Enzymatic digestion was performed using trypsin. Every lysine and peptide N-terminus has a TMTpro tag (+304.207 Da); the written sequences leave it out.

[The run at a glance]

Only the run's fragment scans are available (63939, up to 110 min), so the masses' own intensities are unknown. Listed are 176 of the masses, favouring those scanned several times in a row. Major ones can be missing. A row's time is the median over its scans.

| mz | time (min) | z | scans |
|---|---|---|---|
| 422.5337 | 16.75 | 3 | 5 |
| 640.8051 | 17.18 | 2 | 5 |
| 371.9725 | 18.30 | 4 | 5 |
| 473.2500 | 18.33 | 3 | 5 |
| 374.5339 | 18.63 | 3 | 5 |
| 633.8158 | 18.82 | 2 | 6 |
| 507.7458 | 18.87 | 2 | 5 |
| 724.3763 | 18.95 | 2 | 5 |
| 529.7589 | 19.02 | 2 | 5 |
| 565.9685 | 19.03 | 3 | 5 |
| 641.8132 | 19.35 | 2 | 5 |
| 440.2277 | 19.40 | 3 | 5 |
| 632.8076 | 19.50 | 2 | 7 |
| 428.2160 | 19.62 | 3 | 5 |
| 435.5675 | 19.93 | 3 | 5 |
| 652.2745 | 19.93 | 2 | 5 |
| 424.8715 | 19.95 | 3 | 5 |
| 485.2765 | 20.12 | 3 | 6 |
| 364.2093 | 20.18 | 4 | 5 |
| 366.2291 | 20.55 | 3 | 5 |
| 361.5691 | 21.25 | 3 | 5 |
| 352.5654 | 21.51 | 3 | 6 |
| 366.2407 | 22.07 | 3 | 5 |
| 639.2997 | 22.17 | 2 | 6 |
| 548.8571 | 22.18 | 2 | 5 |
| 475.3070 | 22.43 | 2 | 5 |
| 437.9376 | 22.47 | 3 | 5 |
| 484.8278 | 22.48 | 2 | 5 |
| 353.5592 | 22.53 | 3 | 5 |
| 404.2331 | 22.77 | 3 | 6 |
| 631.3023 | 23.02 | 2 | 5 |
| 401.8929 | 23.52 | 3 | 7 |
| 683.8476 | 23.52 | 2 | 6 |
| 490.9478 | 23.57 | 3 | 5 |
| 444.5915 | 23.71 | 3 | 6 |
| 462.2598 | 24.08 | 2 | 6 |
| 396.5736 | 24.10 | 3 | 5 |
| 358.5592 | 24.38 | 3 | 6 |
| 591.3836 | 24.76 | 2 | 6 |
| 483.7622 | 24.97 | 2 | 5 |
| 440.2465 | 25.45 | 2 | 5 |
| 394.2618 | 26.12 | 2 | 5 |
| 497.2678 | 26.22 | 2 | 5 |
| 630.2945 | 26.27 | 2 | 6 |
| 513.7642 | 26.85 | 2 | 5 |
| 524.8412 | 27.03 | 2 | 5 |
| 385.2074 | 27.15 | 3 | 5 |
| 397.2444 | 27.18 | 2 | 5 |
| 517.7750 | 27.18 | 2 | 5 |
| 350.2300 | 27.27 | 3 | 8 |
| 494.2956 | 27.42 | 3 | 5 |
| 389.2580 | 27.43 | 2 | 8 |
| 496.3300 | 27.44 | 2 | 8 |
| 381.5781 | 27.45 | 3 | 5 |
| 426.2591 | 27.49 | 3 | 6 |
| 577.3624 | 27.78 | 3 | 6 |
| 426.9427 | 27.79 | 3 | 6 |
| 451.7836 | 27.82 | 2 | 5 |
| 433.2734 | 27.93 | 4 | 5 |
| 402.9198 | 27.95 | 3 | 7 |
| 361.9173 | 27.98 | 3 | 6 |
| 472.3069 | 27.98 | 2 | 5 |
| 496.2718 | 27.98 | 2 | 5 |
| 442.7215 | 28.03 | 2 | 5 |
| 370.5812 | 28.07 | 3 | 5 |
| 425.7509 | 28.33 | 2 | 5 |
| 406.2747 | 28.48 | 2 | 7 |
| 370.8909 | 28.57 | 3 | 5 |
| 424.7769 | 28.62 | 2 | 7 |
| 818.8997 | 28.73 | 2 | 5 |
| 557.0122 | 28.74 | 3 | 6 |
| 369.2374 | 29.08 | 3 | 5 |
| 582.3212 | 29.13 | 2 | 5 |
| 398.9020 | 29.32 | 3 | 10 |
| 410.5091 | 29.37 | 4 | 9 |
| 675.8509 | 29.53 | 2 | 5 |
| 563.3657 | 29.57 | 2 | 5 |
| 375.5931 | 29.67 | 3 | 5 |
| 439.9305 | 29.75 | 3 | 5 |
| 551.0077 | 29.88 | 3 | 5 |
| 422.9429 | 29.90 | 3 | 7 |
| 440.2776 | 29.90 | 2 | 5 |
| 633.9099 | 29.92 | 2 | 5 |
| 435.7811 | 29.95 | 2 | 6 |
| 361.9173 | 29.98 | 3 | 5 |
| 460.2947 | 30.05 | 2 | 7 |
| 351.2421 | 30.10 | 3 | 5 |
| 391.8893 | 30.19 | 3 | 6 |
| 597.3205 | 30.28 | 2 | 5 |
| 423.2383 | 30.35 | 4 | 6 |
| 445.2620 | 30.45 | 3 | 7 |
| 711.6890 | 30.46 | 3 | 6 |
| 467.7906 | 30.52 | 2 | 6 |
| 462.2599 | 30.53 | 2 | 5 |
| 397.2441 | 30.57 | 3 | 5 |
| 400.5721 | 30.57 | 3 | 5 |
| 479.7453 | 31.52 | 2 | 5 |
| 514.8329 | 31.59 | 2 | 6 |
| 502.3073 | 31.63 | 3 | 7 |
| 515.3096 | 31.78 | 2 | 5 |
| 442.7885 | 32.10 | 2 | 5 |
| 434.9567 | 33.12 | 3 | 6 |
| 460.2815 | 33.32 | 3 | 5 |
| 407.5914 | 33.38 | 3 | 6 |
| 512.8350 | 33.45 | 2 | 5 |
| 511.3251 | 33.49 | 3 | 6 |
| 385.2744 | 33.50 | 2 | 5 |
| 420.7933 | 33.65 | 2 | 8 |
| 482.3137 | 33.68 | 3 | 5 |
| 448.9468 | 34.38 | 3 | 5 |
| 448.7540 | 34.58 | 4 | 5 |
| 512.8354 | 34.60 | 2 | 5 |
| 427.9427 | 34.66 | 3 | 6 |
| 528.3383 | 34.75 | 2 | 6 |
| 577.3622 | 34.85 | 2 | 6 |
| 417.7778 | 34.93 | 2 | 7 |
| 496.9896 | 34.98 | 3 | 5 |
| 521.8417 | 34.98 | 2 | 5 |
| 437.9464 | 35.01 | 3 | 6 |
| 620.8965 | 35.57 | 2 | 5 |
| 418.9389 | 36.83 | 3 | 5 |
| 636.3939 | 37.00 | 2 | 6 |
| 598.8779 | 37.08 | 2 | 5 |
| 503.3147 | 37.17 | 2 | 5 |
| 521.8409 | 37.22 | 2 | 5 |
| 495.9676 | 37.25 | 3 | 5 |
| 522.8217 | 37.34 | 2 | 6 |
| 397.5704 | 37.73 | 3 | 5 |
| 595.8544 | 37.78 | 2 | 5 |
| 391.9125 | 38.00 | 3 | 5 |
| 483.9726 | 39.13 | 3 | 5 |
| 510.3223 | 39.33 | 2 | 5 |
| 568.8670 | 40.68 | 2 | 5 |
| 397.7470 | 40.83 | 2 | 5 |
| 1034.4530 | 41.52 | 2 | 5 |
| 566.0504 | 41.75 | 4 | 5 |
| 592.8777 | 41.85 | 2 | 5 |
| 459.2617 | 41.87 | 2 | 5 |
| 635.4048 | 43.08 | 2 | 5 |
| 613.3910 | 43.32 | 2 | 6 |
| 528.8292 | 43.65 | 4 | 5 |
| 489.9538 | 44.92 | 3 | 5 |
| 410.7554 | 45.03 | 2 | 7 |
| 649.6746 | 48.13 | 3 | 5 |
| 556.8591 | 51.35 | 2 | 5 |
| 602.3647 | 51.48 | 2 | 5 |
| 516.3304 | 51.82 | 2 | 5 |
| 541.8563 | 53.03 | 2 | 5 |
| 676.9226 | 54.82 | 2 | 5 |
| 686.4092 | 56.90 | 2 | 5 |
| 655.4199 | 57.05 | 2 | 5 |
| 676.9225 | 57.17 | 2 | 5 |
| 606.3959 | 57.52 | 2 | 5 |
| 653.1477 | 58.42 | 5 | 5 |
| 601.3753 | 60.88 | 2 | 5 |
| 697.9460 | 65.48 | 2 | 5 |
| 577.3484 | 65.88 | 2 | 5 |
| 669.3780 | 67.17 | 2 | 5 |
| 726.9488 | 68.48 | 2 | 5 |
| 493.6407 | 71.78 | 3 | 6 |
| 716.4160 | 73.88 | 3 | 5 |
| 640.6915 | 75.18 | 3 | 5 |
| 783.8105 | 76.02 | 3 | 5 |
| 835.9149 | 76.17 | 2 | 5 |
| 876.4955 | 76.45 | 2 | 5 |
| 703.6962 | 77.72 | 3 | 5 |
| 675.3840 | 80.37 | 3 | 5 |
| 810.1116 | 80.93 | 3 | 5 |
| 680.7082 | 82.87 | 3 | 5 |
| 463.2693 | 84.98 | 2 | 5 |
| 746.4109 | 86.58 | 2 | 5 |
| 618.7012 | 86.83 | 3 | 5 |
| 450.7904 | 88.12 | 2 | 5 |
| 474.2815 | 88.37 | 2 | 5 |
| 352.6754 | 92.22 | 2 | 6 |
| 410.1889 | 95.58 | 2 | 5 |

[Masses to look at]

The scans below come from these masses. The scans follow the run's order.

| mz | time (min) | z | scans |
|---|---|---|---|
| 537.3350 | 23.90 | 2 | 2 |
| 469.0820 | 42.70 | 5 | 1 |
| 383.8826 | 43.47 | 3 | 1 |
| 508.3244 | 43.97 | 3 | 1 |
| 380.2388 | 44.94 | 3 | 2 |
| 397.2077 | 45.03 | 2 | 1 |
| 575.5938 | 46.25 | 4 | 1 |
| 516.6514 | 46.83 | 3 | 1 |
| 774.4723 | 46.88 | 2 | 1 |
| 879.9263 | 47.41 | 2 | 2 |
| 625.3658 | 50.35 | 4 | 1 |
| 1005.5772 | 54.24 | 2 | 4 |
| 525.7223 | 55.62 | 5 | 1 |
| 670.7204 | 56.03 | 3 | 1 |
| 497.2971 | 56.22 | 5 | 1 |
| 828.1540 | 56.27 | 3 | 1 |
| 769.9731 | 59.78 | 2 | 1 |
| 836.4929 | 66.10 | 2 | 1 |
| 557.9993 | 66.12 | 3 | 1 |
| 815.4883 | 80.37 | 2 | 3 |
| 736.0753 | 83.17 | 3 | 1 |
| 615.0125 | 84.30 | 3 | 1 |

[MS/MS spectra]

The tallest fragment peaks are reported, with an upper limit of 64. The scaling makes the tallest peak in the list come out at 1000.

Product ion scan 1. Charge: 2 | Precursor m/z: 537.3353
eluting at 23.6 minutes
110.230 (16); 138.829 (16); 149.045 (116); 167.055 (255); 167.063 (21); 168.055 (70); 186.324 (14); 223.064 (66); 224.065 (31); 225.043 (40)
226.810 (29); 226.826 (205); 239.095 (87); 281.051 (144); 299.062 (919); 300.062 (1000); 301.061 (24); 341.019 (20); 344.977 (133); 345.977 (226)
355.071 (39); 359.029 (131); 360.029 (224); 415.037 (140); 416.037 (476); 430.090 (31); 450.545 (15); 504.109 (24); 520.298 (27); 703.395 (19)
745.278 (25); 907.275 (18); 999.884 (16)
Matched peaks: no assignments
Likeliest peptide: no confident match

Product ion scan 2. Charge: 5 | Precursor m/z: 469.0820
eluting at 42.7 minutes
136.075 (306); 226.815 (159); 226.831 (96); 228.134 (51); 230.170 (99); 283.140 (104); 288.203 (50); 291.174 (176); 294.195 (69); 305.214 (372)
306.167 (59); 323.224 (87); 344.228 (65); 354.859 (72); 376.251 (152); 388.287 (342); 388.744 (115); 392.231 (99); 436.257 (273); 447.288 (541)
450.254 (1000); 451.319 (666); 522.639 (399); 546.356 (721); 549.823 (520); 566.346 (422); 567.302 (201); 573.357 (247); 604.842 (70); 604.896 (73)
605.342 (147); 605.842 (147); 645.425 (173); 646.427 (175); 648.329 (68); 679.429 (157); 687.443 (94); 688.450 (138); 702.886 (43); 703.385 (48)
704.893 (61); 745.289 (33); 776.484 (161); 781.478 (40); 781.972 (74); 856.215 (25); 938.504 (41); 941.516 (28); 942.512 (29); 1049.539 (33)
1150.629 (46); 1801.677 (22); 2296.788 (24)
Matched peaks: 451.319: y(1), 566.346: y(2), 679.429: y(3), 776.484: y(4), 388.744: y(4)(2+), 604.896: y(5)(2+), 450.254: b(5)(2+), 354.859: b(6)(3+), 567.302: b(7)(2+), 522.639: b(8)(3+), 136.075: imm(Y), 305.214: tag ion
Likeliest peptide: RAETHYAKPLDK
Reliability: 95%

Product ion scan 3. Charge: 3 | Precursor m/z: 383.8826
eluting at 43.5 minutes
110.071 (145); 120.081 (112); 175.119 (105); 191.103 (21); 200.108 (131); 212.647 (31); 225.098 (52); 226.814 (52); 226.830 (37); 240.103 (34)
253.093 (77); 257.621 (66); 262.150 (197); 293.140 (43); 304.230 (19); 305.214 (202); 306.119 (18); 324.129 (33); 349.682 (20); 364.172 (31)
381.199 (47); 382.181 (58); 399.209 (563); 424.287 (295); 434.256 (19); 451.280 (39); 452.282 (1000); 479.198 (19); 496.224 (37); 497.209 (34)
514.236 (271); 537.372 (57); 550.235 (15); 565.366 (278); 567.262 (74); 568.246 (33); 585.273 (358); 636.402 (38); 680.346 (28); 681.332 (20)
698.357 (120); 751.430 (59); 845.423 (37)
Matched peaks: 175.119: y(1), 262.150: y(2), 399.209: y(3), 200.108: y(3)(2+), 514.236: y(4), 257.621: y(4)(2+), 585.273: y(5), 293.140: y(5)(2+), 698.357: y(6), 349.682: y(6)(2+), 452.282: b(1), 565.366: b(2), 636.402: b(3), 751.430: b(4), 381.199: y(3)-H2O, 382.181: y(3)-NH3, 191.103: y(3)-H2O(2+), 496.224: y(4)-H2O, 497.209: y(4)-NH3, 567.262: y(5)-H2O, 568.246: y(5)-NH3, 680.346: y(6)-H2O, 681.332: y(6)-NH3, 424.287: a(1), 537.372: a(2), 225.098: internal-HS, 253.093: internal-DH, 324.129: internal-ADH, 110.071: imm(H), 120.081: imm(F), 305.214: tag ion
Likeliest peptide: FLADHSR
Reliability: 99%

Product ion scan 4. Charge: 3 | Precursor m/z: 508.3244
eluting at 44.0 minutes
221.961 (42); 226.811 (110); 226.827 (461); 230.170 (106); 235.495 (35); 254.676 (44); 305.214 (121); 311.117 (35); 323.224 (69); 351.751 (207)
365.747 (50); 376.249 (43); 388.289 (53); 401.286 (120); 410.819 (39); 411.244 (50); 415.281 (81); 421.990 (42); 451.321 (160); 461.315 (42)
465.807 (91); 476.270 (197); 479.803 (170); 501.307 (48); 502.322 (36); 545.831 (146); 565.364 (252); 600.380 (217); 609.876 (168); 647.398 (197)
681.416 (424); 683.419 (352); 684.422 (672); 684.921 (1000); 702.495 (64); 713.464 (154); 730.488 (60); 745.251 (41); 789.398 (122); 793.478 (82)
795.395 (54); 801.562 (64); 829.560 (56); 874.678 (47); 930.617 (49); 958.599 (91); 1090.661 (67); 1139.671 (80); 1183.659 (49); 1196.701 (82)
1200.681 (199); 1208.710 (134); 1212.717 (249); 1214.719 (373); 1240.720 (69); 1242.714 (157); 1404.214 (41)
Matched peaks: 451.321: y(1), 254.676: y(2)(2+), 565.364: y(3), 793.478: y(5), 461.315: b(1), 730.488: b(4), 365.747: b(4)(2+), 829.560: b(5), 415.281: b(5)(2+), 958.599: b(6), 479.803: b(6)(2+), 501.307: b(2)-NH3, 600.380: b(3)-NH3, 713.464: b(4)-NH3, 702.495: a(4), 801.562: a(5), 502.322: p-H2O(3+), 305.214: tag ion
Likeliest peptide: RGVIVEGGK
Reliability: 99%

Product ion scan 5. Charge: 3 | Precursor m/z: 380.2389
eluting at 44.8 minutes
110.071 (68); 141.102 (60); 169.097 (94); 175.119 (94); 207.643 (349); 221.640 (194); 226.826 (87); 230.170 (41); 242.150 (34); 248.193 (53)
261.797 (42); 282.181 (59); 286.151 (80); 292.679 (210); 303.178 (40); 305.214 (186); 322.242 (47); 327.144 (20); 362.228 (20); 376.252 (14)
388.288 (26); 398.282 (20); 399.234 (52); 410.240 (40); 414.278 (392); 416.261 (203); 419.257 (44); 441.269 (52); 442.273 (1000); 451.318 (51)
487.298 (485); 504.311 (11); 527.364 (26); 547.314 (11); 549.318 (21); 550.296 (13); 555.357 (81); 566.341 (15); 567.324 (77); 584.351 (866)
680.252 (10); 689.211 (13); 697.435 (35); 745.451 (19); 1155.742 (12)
Matched peaks: 175.119: y(1), 303.178: y(2), 416.261: y(3), 487.298: y(4), 584.351: y(5), 292.679: y(5)(2+), 697.435: y(6), 442.273: b(1), 221.640: b(1)(2+), 555.357: b(2), 362.228: b(4)(2+), 286.151: y(2)-NH3, 399.234: y(3)-NH3, 567.324: y(5)-NH3, 414.278: a(1), 527.364: a(2), 141.102: internal-PA-CO, 169.097: internal-PA, 242.150: internal-LQ, 282.181: internal-LPA, 410.240: internal-PALQ, 110.071: imm(H), 305.214: tag ion
Likeliest peptide: HLPALQR
Reliability: 99%

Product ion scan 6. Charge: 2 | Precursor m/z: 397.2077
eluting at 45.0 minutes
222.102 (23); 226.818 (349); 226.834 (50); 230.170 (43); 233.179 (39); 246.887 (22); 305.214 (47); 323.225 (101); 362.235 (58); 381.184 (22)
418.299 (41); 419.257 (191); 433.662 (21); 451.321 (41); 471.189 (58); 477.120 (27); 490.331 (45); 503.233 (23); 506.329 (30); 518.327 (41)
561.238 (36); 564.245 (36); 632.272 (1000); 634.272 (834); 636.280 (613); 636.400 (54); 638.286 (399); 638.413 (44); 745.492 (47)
Matched peaks: no assignments
Likeliest peptide: unknown

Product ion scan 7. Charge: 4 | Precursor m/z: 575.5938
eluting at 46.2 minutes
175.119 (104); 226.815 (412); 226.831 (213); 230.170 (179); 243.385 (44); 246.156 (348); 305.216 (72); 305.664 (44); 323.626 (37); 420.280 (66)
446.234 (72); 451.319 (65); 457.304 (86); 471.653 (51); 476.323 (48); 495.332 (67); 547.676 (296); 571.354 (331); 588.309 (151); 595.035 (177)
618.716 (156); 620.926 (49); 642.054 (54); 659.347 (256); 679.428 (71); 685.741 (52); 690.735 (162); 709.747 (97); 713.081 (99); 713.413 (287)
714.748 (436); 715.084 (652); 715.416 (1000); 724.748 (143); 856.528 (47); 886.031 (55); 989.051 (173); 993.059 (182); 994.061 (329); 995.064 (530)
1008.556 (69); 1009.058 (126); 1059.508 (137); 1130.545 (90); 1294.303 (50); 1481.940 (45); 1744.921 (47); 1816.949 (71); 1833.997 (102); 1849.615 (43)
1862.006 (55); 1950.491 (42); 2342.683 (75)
Matched peaks: 175.119: y(1), 246.156: y(2), 446.234: y(4), 588.309: y(6), 659.347: y(7), 1059.508: y(11), 1130.545: y(12), 620.926: b(3)(2+), 457.304: b(4)(3+), 547.676: b(7)(3+), 856.528: b(8)(2+), 571.354: b(8)(3+), 595.035: b(9)(3+), 618.716: b(10)(3+), 305.216: tag ion
Likeliest peptide: KKAEAAEAAAAEAR
Reliability: 99%

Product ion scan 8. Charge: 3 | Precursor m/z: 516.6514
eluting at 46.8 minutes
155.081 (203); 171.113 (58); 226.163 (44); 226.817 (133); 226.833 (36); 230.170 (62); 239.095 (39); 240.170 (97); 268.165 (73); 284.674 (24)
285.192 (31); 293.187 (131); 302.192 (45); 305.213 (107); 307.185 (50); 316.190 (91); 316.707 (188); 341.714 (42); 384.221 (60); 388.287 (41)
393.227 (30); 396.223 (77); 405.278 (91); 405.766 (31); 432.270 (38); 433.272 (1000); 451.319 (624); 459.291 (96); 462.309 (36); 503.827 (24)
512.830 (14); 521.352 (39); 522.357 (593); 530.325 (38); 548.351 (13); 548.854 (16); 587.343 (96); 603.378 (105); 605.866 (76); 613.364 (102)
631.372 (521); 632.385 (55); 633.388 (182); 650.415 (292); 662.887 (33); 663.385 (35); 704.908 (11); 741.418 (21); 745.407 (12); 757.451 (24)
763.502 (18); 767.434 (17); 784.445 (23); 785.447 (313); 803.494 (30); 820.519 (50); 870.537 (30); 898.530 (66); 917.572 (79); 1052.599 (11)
Matched peaks: 451.319: y(1), 226.163: y(1)(2+), 522.357: y(2), 650.415: y(3), 763.502: y(4), 820.519: y(5), 917.572: y(6), 459.291: y(6)(2+), 433.272: b(1), 530.325: b(2), 631.372: b(3), 785.447: b(5), 898.530: b(6), 633.388: y(3)-NH3, 803.494: y(5)-NH3, 613.364: b(3)-H2O, 767.434: b(5)-H2O, 405.278: a(1), 603.378: a(3), 757.451: a(5), 870.537: a(6), 155.081: internal-PG, 171.113: internal-GI, 268.165: internal-PGI, 396.223: internal-PGIQ, 305.213: tag ion
Likeliest peptide: QPTPGIQAK
Reliability: 99%

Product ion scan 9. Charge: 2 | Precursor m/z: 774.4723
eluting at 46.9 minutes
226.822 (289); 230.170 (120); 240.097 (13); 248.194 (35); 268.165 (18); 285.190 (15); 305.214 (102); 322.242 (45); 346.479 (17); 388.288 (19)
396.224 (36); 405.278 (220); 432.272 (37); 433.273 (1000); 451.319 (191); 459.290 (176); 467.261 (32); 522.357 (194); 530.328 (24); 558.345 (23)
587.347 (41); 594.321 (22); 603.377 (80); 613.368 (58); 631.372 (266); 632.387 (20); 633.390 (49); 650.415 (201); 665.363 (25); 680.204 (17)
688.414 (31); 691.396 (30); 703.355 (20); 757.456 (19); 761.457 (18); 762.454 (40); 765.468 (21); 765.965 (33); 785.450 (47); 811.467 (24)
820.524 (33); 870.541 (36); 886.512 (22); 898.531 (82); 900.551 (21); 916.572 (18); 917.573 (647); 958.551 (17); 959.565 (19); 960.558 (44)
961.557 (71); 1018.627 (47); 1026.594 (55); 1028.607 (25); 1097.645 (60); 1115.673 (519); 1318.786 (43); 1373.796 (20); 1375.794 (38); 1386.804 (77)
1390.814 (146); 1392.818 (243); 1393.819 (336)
Same neutral mass as scan 8, at another charge and at about the same time. The peaks in common include scan 8's b(5), b(6), y(1), y(2), y(3), y(5), y(6) and y(6)(2+).
Matched peaks: 451.319: y(1), 522.357: y(2), 650.415: y(3), 820.524: y(5), 917.573: y(6), 459.290: y(6)(2+), 1018.627: y(7), 1115.673: y(8), 558.345: y(8)(2+), 433.273: b(1), 530.328: b(2), 631.372: b(3), 785.450: b(5), 898.531: b(6), 1026.594: b(7), 633.390: y(3)-NH3, 900.551: y(6)-NH3, 613.368: b(3)-H2O, 405.278: a(1), 603.377: a(3), 757.456: a(5), 870.541: a(6), 765.468: p-H2O(2+), 765.965: p-NH3(2+), 268.165: internal-PGI, 396.224: internal-PGIQ, 467.261: internal-PGIQA, 594.321: internal-PTPGIQ, 305.214: tag ion
Likeliest peptide: QPTPGIQAK
Reliability: 99%

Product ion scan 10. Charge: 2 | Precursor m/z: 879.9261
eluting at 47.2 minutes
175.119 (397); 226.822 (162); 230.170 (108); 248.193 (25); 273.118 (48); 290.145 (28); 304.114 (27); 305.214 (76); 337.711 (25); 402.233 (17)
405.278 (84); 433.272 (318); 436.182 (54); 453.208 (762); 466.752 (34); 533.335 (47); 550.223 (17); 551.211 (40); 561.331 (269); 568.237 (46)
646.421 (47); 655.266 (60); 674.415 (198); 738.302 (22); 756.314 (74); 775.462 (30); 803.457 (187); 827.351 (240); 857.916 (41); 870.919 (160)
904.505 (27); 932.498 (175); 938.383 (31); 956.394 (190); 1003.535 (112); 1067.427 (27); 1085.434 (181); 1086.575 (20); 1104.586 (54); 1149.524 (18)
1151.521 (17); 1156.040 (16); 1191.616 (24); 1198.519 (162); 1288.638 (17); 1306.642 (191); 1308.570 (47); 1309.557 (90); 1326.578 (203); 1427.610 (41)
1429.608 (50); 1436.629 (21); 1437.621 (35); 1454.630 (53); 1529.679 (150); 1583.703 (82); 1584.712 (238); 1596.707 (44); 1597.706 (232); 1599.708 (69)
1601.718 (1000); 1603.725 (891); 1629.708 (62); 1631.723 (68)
Matched peaks: 175.119: y(1), 290.145: y(2), 453.208: y(3), 568.237: y(4), 655.266: y(5), 756.314: y(6), 827.351: y(7), 956.394: y(8), 1085.434: y(9), 1198.519: y(10), 1326.578: y(11), 433.272: b(1), 561.331: b(2), 674.415: b(3), 803.457: b(4), 932.498: b(5), 1003.535: b(6), 1104.586: b(7), 1191.616: b(8), 1306.642: b(9), 273.118: y(2)-NH3, 436.182: y(3)-NH3, 550.223: y(4)-H2O, 551.211: y(4)-NH3, 738.302: y(6)-H2O, 938.383: y(8)-H2O, 1067.427: y(9)-H2O, 1308.570: y(11)-H2O, 1309.557: y(11)-NH3, 1086.575: b(7)-H2O, 1288.638: b(9)-H2O, 405.278: a(1), 533.335: a(2), 646.421: a(3), 775.462: a(4), 904.505: a(5), 870.919: p-H2O(2+), 304.114: internal-TSD, 305.214: tag ion
Likeliest peptide: QQIEEATSDYDR
Reliability: 99%

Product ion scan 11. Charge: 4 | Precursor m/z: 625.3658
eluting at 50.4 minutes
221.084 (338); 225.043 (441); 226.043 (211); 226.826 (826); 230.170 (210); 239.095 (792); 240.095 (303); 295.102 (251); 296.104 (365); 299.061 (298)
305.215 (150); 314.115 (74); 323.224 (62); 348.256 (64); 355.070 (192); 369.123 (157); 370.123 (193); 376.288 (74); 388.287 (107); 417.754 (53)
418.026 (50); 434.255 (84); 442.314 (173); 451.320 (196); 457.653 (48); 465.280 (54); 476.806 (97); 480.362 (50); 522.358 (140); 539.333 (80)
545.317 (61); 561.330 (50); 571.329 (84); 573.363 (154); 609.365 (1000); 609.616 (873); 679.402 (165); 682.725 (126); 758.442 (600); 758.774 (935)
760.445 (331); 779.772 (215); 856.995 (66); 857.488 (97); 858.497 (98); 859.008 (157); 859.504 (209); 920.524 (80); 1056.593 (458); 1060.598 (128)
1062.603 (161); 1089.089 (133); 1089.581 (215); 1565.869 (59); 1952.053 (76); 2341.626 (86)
Matched peaks: 451.320: y(1), 442.314: y(2)(2+), 573.363: y(4)(2+), 679.402: y(6)(2+), 434.255: b(1), 571.329: b(5)(2+), 609.365: p-CH4SO(4+), 305.215: tag ion, 609.616: p-CH4SO(4+) isotope
Likeliest peptide: EGM[+15.9949]KAPDFDKK
Reliability: 90%

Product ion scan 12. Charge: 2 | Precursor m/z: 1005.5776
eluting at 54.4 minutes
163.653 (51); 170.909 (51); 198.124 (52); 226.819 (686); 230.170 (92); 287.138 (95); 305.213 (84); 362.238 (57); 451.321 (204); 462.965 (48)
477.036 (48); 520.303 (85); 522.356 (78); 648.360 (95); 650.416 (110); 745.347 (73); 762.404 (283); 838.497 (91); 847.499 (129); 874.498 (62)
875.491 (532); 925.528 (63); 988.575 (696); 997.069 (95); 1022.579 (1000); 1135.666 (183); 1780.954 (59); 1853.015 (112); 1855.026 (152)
Matched peaks: 451.321: y(1), 522.356: y(2), 650.416: y(4), 838.497: y(6), 925.528: y(7), 1022.579: y(8), 1135.666: y(9), 362.238: b(1), 520.303: b(3), 648.360: b(4), 762.404: b(5), 875.491: b(6), 988.575: b(7), 847.499: a(6), 997.069: p-NH3(2+), 305.213: tag ion
Likeliest peptide: GASQNIIPSSTGAAK
Reliability: 99%

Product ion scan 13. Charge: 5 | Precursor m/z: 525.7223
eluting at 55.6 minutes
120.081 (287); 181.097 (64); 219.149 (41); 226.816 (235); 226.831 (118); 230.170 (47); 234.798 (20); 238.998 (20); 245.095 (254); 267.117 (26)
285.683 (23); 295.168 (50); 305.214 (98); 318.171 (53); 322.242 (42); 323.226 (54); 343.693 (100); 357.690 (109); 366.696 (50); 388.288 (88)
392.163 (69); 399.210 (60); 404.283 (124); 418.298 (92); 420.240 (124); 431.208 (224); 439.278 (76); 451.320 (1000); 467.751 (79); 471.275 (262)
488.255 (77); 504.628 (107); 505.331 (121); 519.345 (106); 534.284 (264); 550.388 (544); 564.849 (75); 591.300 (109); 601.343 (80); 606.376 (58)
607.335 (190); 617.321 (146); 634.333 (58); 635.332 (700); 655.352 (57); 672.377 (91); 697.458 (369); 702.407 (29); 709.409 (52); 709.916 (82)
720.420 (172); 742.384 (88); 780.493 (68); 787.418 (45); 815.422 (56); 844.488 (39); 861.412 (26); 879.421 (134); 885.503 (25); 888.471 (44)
Matched peaks: no assignments
Likeliest peptide: unknown

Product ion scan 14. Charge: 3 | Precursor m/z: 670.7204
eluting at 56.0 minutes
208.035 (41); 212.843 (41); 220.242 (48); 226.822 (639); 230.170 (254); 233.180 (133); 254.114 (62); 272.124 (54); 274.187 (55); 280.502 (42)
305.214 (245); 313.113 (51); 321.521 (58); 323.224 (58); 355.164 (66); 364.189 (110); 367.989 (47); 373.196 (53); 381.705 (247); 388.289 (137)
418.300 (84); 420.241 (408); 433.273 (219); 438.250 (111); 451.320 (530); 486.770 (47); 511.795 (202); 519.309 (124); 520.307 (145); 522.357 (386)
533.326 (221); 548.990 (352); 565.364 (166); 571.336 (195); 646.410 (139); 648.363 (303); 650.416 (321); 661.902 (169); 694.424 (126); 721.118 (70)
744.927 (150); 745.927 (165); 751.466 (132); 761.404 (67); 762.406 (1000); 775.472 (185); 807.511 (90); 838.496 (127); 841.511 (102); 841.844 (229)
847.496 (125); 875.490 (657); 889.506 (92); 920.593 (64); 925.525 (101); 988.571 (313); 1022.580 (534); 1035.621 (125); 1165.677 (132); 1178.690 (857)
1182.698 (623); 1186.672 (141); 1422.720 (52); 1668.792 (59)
The same neutral mass as scan 12, at another charge, but 2 min later. Shared peaks include scan 12's b(6), b(7), y(1), y(2), y(4), y(6), y(7) and y(8).
Matched peaks: 451.320: y(1), 522.357: y(2), 650.416: y(4), 751.466: y(5), 838.496: y(6), 925.525: y(7), 1022.580: y(8), 511.795: y(8)(2+), 745.927: y(12)(2+), 433.273: b(2), 520.307: b(3), 648.363: b(4), 762.406: b(5), 875.490: b(6), 988.571: b(7), 847.496: a(6), 254.114: internal-PSS-H2O, 272.124: internal-PSS, 305.214: tag ion
Likeliest peptide: GASQNIIPSSTGAAK
Reliability: 99%

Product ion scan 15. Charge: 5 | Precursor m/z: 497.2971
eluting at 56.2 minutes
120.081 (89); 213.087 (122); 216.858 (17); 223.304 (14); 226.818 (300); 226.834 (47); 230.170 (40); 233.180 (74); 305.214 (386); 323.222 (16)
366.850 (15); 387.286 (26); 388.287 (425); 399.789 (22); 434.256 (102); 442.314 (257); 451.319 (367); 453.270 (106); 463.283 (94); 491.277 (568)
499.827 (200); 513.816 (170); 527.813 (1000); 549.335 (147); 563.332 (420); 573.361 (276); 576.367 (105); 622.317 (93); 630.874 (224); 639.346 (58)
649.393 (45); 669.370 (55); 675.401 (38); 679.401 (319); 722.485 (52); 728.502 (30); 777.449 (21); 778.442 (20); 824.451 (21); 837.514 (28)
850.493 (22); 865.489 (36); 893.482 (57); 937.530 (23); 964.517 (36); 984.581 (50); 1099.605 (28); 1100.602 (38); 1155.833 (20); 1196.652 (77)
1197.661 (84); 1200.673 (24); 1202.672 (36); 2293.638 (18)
Against scan 11, this peptide measures about 15.98 Da lighter. Recurring here: scan 11's b(1), y(1), y(2)(2+), y(4)(2+) and y(6)(2+). Shifted by that mass, divided by the ion's charge: scan 11's b(5)(2+) to 563.332.
Matched peaks: 451.319: y(1), 442.314: y(2)(2+), 499.827: y(3)(2+), 573.361: y(4)(2+), 630.874: y(5)(2+), 679.401: y(6)(2+), 453.270: y(6)(3+), 434.256: b(1), 491.277: b(2), 622.317: b(3), 527.813: b(4)(2+), 563.332: b(5)(2+), 669.370: b(7)(2+), 463.283: a(2), 213.087: internal-PD, 120.081: imm(F), 305.214: tag ion
Likeliest peptide: EGMKAPDFDKK
Reliability: 99%

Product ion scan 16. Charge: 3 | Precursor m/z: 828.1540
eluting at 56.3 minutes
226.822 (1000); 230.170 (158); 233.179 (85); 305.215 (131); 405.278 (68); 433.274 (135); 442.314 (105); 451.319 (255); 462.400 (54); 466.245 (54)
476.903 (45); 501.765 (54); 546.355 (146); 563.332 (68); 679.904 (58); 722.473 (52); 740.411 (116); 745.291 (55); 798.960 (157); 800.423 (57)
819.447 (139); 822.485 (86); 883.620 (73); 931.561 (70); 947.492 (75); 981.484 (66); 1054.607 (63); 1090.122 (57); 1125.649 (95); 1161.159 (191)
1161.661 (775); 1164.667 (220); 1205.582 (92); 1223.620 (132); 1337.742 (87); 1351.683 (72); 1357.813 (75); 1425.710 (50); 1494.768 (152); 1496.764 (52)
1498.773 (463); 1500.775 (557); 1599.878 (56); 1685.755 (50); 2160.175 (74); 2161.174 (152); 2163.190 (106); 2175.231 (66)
Same neutral mass as scan 15, in a different charge state and at about the same time. Recurring here: that scan's b(5)(2+), y(1) and y(2)(2+).
Matched peaks: 451.319: y(1), 883.620: y(2), 442.314: y(2)(2+), 1357.813: y(6), 1054.607: b(4), 1125.649: b(5), 563.332: b(5)(2+), 1337.742: b(7), 800.423: b(9)(2+), 822.485: p-NH3(3+), 305.215: tag ion
Likeliest peptide: EGMKAPDFDKK
Reliability: 90%

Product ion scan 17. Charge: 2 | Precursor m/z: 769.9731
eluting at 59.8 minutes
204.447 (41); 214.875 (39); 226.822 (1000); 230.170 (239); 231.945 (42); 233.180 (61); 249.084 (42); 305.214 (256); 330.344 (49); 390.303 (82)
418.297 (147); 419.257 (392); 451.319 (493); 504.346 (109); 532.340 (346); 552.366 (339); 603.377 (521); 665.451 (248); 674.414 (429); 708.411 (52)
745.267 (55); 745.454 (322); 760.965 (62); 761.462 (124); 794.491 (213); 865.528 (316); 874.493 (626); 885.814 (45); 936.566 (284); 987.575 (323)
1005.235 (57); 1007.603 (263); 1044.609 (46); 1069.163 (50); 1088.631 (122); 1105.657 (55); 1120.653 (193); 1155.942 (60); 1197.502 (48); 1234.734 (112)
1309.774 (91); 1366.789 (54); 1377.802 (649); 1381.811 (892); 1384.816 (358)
Matched peaks: 451.319: y(1), 552.366: y(2), 665.451: y(3), 794.491: y(4), 865.528: y(5), 936.566: y(6), 1007.603: y(7), 419.257: b(1), 532.340: b(2), 603.377: b(3), 674.414: b(4), 745.454: b(5), 874.493: b(6), 987.575: b(7), 1088.631: b(8), 504.346: a(2), 760.965: p-H2O(2+), 761.462: p-NH3(2+), 305.214: tag ion
Likeliest peptide: NLAAAEITK
Reliability: 99%

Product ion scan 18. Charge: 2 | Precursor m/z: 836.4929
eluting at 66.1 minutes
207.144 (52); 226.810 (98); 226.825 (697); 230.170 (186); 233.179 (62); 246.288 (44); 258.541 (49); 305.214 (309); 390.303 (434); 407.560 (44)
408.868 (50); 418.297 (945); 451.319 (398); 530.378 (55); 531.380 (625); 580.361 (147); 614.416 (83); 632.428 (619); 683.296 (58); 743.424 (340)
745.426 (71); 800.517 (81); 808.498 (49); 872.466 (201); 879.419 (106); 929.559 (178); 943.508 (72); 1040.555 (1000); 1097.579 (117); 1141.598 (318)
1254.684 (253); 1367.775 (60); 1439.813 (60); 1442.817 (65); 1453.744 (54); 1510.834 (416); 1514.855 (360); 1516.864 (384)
Matched peaks: 451.319: y(1), 580.361: y(2), 743.424: y(3), 872.466: y(4), 943.508: y(5), 1040.555: y(6), 1141.598: y(7), 1254.684: y(8), 418.297: b(1), 531.380: b(2), 632.428: b(3), 800.517: b(5), 929.559: b(6), 614.416: b(3)-H2O, 390.303: a(1), 305.214: tag ion
Likeliest peptide: IITPAEYEK
Reliability: 99%

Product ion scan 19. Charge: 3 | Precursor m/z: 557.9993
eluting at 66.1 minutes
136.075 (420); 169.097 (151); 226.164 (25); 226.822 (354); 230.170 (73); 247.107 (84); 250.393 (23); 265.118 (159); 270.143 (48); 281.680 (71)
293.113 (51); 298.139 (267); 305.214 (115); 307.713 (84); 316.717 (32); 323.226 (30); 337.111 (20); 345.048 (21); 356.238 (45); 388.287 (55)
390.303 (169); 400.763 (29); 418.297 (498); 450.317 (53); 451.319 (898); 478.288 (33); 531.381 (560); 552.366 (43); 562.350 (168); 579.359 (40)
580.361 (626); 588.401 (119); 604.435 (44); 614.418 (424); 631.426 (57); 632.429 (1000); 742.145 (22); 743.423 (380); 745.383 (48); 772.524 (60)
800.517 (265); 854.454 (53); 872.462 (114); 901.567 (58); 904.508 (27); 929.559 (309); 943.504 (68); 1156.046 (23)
Same neutral mass as scan 18, in a different charge state and at about the same time. Shared peaks include scan 18's b(3), b(5), b(6), y(1), y(2), y(3), y(4) and y(5).
Matched peaks: 451.319: y(1), 226.164: y(1)(2+), 580.361: y(2), 743.423: y(3), 872.462: y(4), 943.504: y(5), 418.297: b(1), 531.381: b(2), 632.429: b(3), 800.517: b(5), 929.559: b(6), 562.350: y(2)-H2O, 281.680: y(2)-H2O(2+), 854.454: y(4)-H2O, 614.418: b(3)-H2O, 390.303: a(1), 604.435: a(3), 772.524: a(5), 901.567: a(6), 169.097: internal-PA, 265.118: internal-EY-CO, 270.143: internal-TPA, 293.113: internal-EY, 298.139: internal-PAE, 136.075: imm(Y), 305.214: tag ion
Likeliest peptide: IITPAEYEK
Reliability: 99%

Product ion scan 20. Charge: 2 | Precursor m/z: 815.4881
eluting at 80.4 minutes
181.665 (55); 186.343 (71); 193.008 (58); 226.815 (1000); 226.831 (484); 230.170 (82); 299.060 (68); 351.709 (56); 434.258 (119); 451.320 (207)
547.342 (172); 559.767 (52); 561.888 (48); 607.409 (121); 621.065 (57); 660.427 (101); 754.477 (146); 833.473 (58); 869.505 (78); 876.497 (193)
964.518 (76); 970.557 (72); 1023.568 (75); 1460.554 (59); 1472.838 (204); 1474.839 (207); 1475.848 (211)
Matched peaks: 451.320: y(1), 607.409: y(3), 754.477: y(4), 869.505: y(5), 970.557: y(6), 434.258: b(1), 547.342: b(2), 660.427: b(3), 876.497: b(5), 1023.568: b(6)
Likeliest peptide: ELITDFGVK
Reliability: 99%

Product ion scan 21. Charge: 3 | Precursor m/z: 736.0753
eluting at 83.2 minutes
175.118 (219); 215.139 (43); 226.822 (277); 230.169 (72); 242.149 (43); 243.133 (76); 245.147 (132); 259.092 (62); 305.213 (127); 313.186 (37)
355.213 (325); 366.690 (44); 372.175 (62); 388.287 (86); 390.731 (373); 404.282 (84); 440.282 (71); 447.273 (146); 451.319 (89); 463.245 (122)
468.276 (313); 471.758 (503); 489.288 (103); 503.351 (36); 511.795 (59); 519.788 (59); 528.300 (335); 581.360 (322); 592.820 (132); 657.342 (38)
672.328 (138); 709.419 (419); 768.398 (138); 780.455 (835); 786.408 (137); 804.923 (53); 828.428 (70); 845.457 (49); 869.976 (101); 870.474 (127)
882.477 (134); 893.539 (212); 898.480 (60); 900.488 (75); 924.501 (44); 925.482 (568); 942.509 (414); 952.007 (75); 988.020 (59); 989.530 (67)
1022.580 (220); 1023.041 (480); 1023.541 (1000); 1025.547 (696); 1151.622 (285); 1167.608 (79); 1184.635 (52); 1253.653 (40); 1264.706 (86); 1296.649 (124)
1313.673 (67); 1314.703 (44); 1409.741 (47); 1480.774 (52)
Matched peaks: 175.118: y(1), 489.288: y(4), 245.147: y(4)(2+), 366.690: y(6)(2+), 845.457: y(7), 942.509: y(8), 471.758: y(8)(2+), 528.300: y(9)(2+), 1184.635: y(10), 592.820: y(10)(2+), 1313.673: y(11), 657.342: y(11)(2+), 869.976: y(15)(2+), 468.276: b(1), 581.360: b(2), 709.419: b(3), 780.455: b(4), 893.539: b(5), 1022.580: b(6), 1151.622: b(7), 1264.706: b(8), 828.428: y(7)-NH3, 924.501: y(8)-H2O, 925.482: y(8)-NH3, 463.245: y(8)-NH3(2+), 519.788: y(9)-NH3(2+), 1167.608: y(10)-NH3, 1296.649: y(11)-NH3, 1409.741: y(12)-NH3, 1480.774: y(13)-NH3, 804.923: y(14)-NH3(2+), 440.282: a(1), 215.139: internal-LE-CO, 242.149: internal-LQ, 243.133: internal-LE, 259.092: internal-EE, 313.186: internal-LQA, 372.175: internal-LEE, 305.213: tag ion, 870.474: y(15)(2+) isotope
Likeliest peptide: YLQALEELPLNEGTRR
Reliability: 99%

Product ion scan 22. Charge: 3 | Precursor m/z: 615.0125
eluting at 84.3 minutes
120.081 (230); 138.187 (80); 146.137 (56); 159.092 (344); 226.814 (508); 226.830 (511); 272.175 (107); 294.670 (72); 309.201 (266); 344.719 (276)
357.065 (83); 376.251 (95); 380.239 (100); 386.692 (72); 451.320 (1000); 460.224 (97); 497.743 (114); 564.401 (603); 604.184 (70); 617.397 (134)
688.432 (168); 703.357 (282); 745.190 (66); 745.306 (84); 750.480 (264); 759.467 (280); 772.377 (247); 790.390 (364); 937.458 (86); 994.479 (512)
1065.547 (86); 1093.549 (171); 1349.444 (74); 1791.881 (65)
Matched peaks: 451.320: y(1), 564.401: y(2), 750.480: y(3), 703.357: b(4), 790.390: b(5), 937.458: b(6), 994.479: b(7), 1093.549: b(8), 772.377: b(5)-H2O, 1065.547: a(8), 120.081: imm(F), 159.092: imm(W)
Likeliest peptide: GPEDSFGVWLK
Reliability: 99%

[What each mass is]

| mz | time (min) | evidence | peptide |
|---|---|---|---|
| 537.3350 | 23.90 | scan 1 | no label |
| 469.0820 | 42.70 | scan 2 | RAETHYAKPLDK |
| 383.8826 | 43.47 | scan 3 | FLADHSR |
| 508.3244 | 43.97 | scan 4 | RGVIVEGGK |
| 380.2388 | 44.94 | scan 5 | HLPALQR |
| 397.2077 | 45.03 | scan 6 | no label |
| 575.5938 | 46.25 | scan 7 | KKAEAAEAAAAEAR |
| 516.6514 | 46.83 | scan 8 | QPTPGIQAK |
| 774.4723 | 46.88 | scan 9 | QPTPGIQAK |
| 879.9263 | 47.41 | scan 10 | QQIEEATSDYDR |
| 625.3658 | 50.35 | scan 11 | EGM[+15.9949]KAPDFDKK |
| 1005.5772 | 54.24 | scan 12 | GASQNIIPSSTGAAK |
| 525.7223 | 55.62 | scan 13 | no label |
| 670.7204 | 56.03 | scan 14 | GASQNIIPSSTGAAK |
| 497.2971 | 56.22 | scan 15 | EGMKAPDFDKK |
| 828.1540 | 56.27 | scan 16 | EGMKAPDFDKK |
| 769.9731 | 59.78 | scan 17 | NLAAAEITK |
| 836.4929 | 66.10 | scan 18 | IITPAEYEK |
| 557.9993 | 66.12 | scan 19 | IITPAEYEK |
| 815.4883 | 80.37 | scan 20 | ELITDFGVK |
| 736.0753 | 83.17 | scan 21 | YLQALEELPLNEGTRR |
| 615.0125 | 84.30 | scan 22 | GPEDSFGVWLK |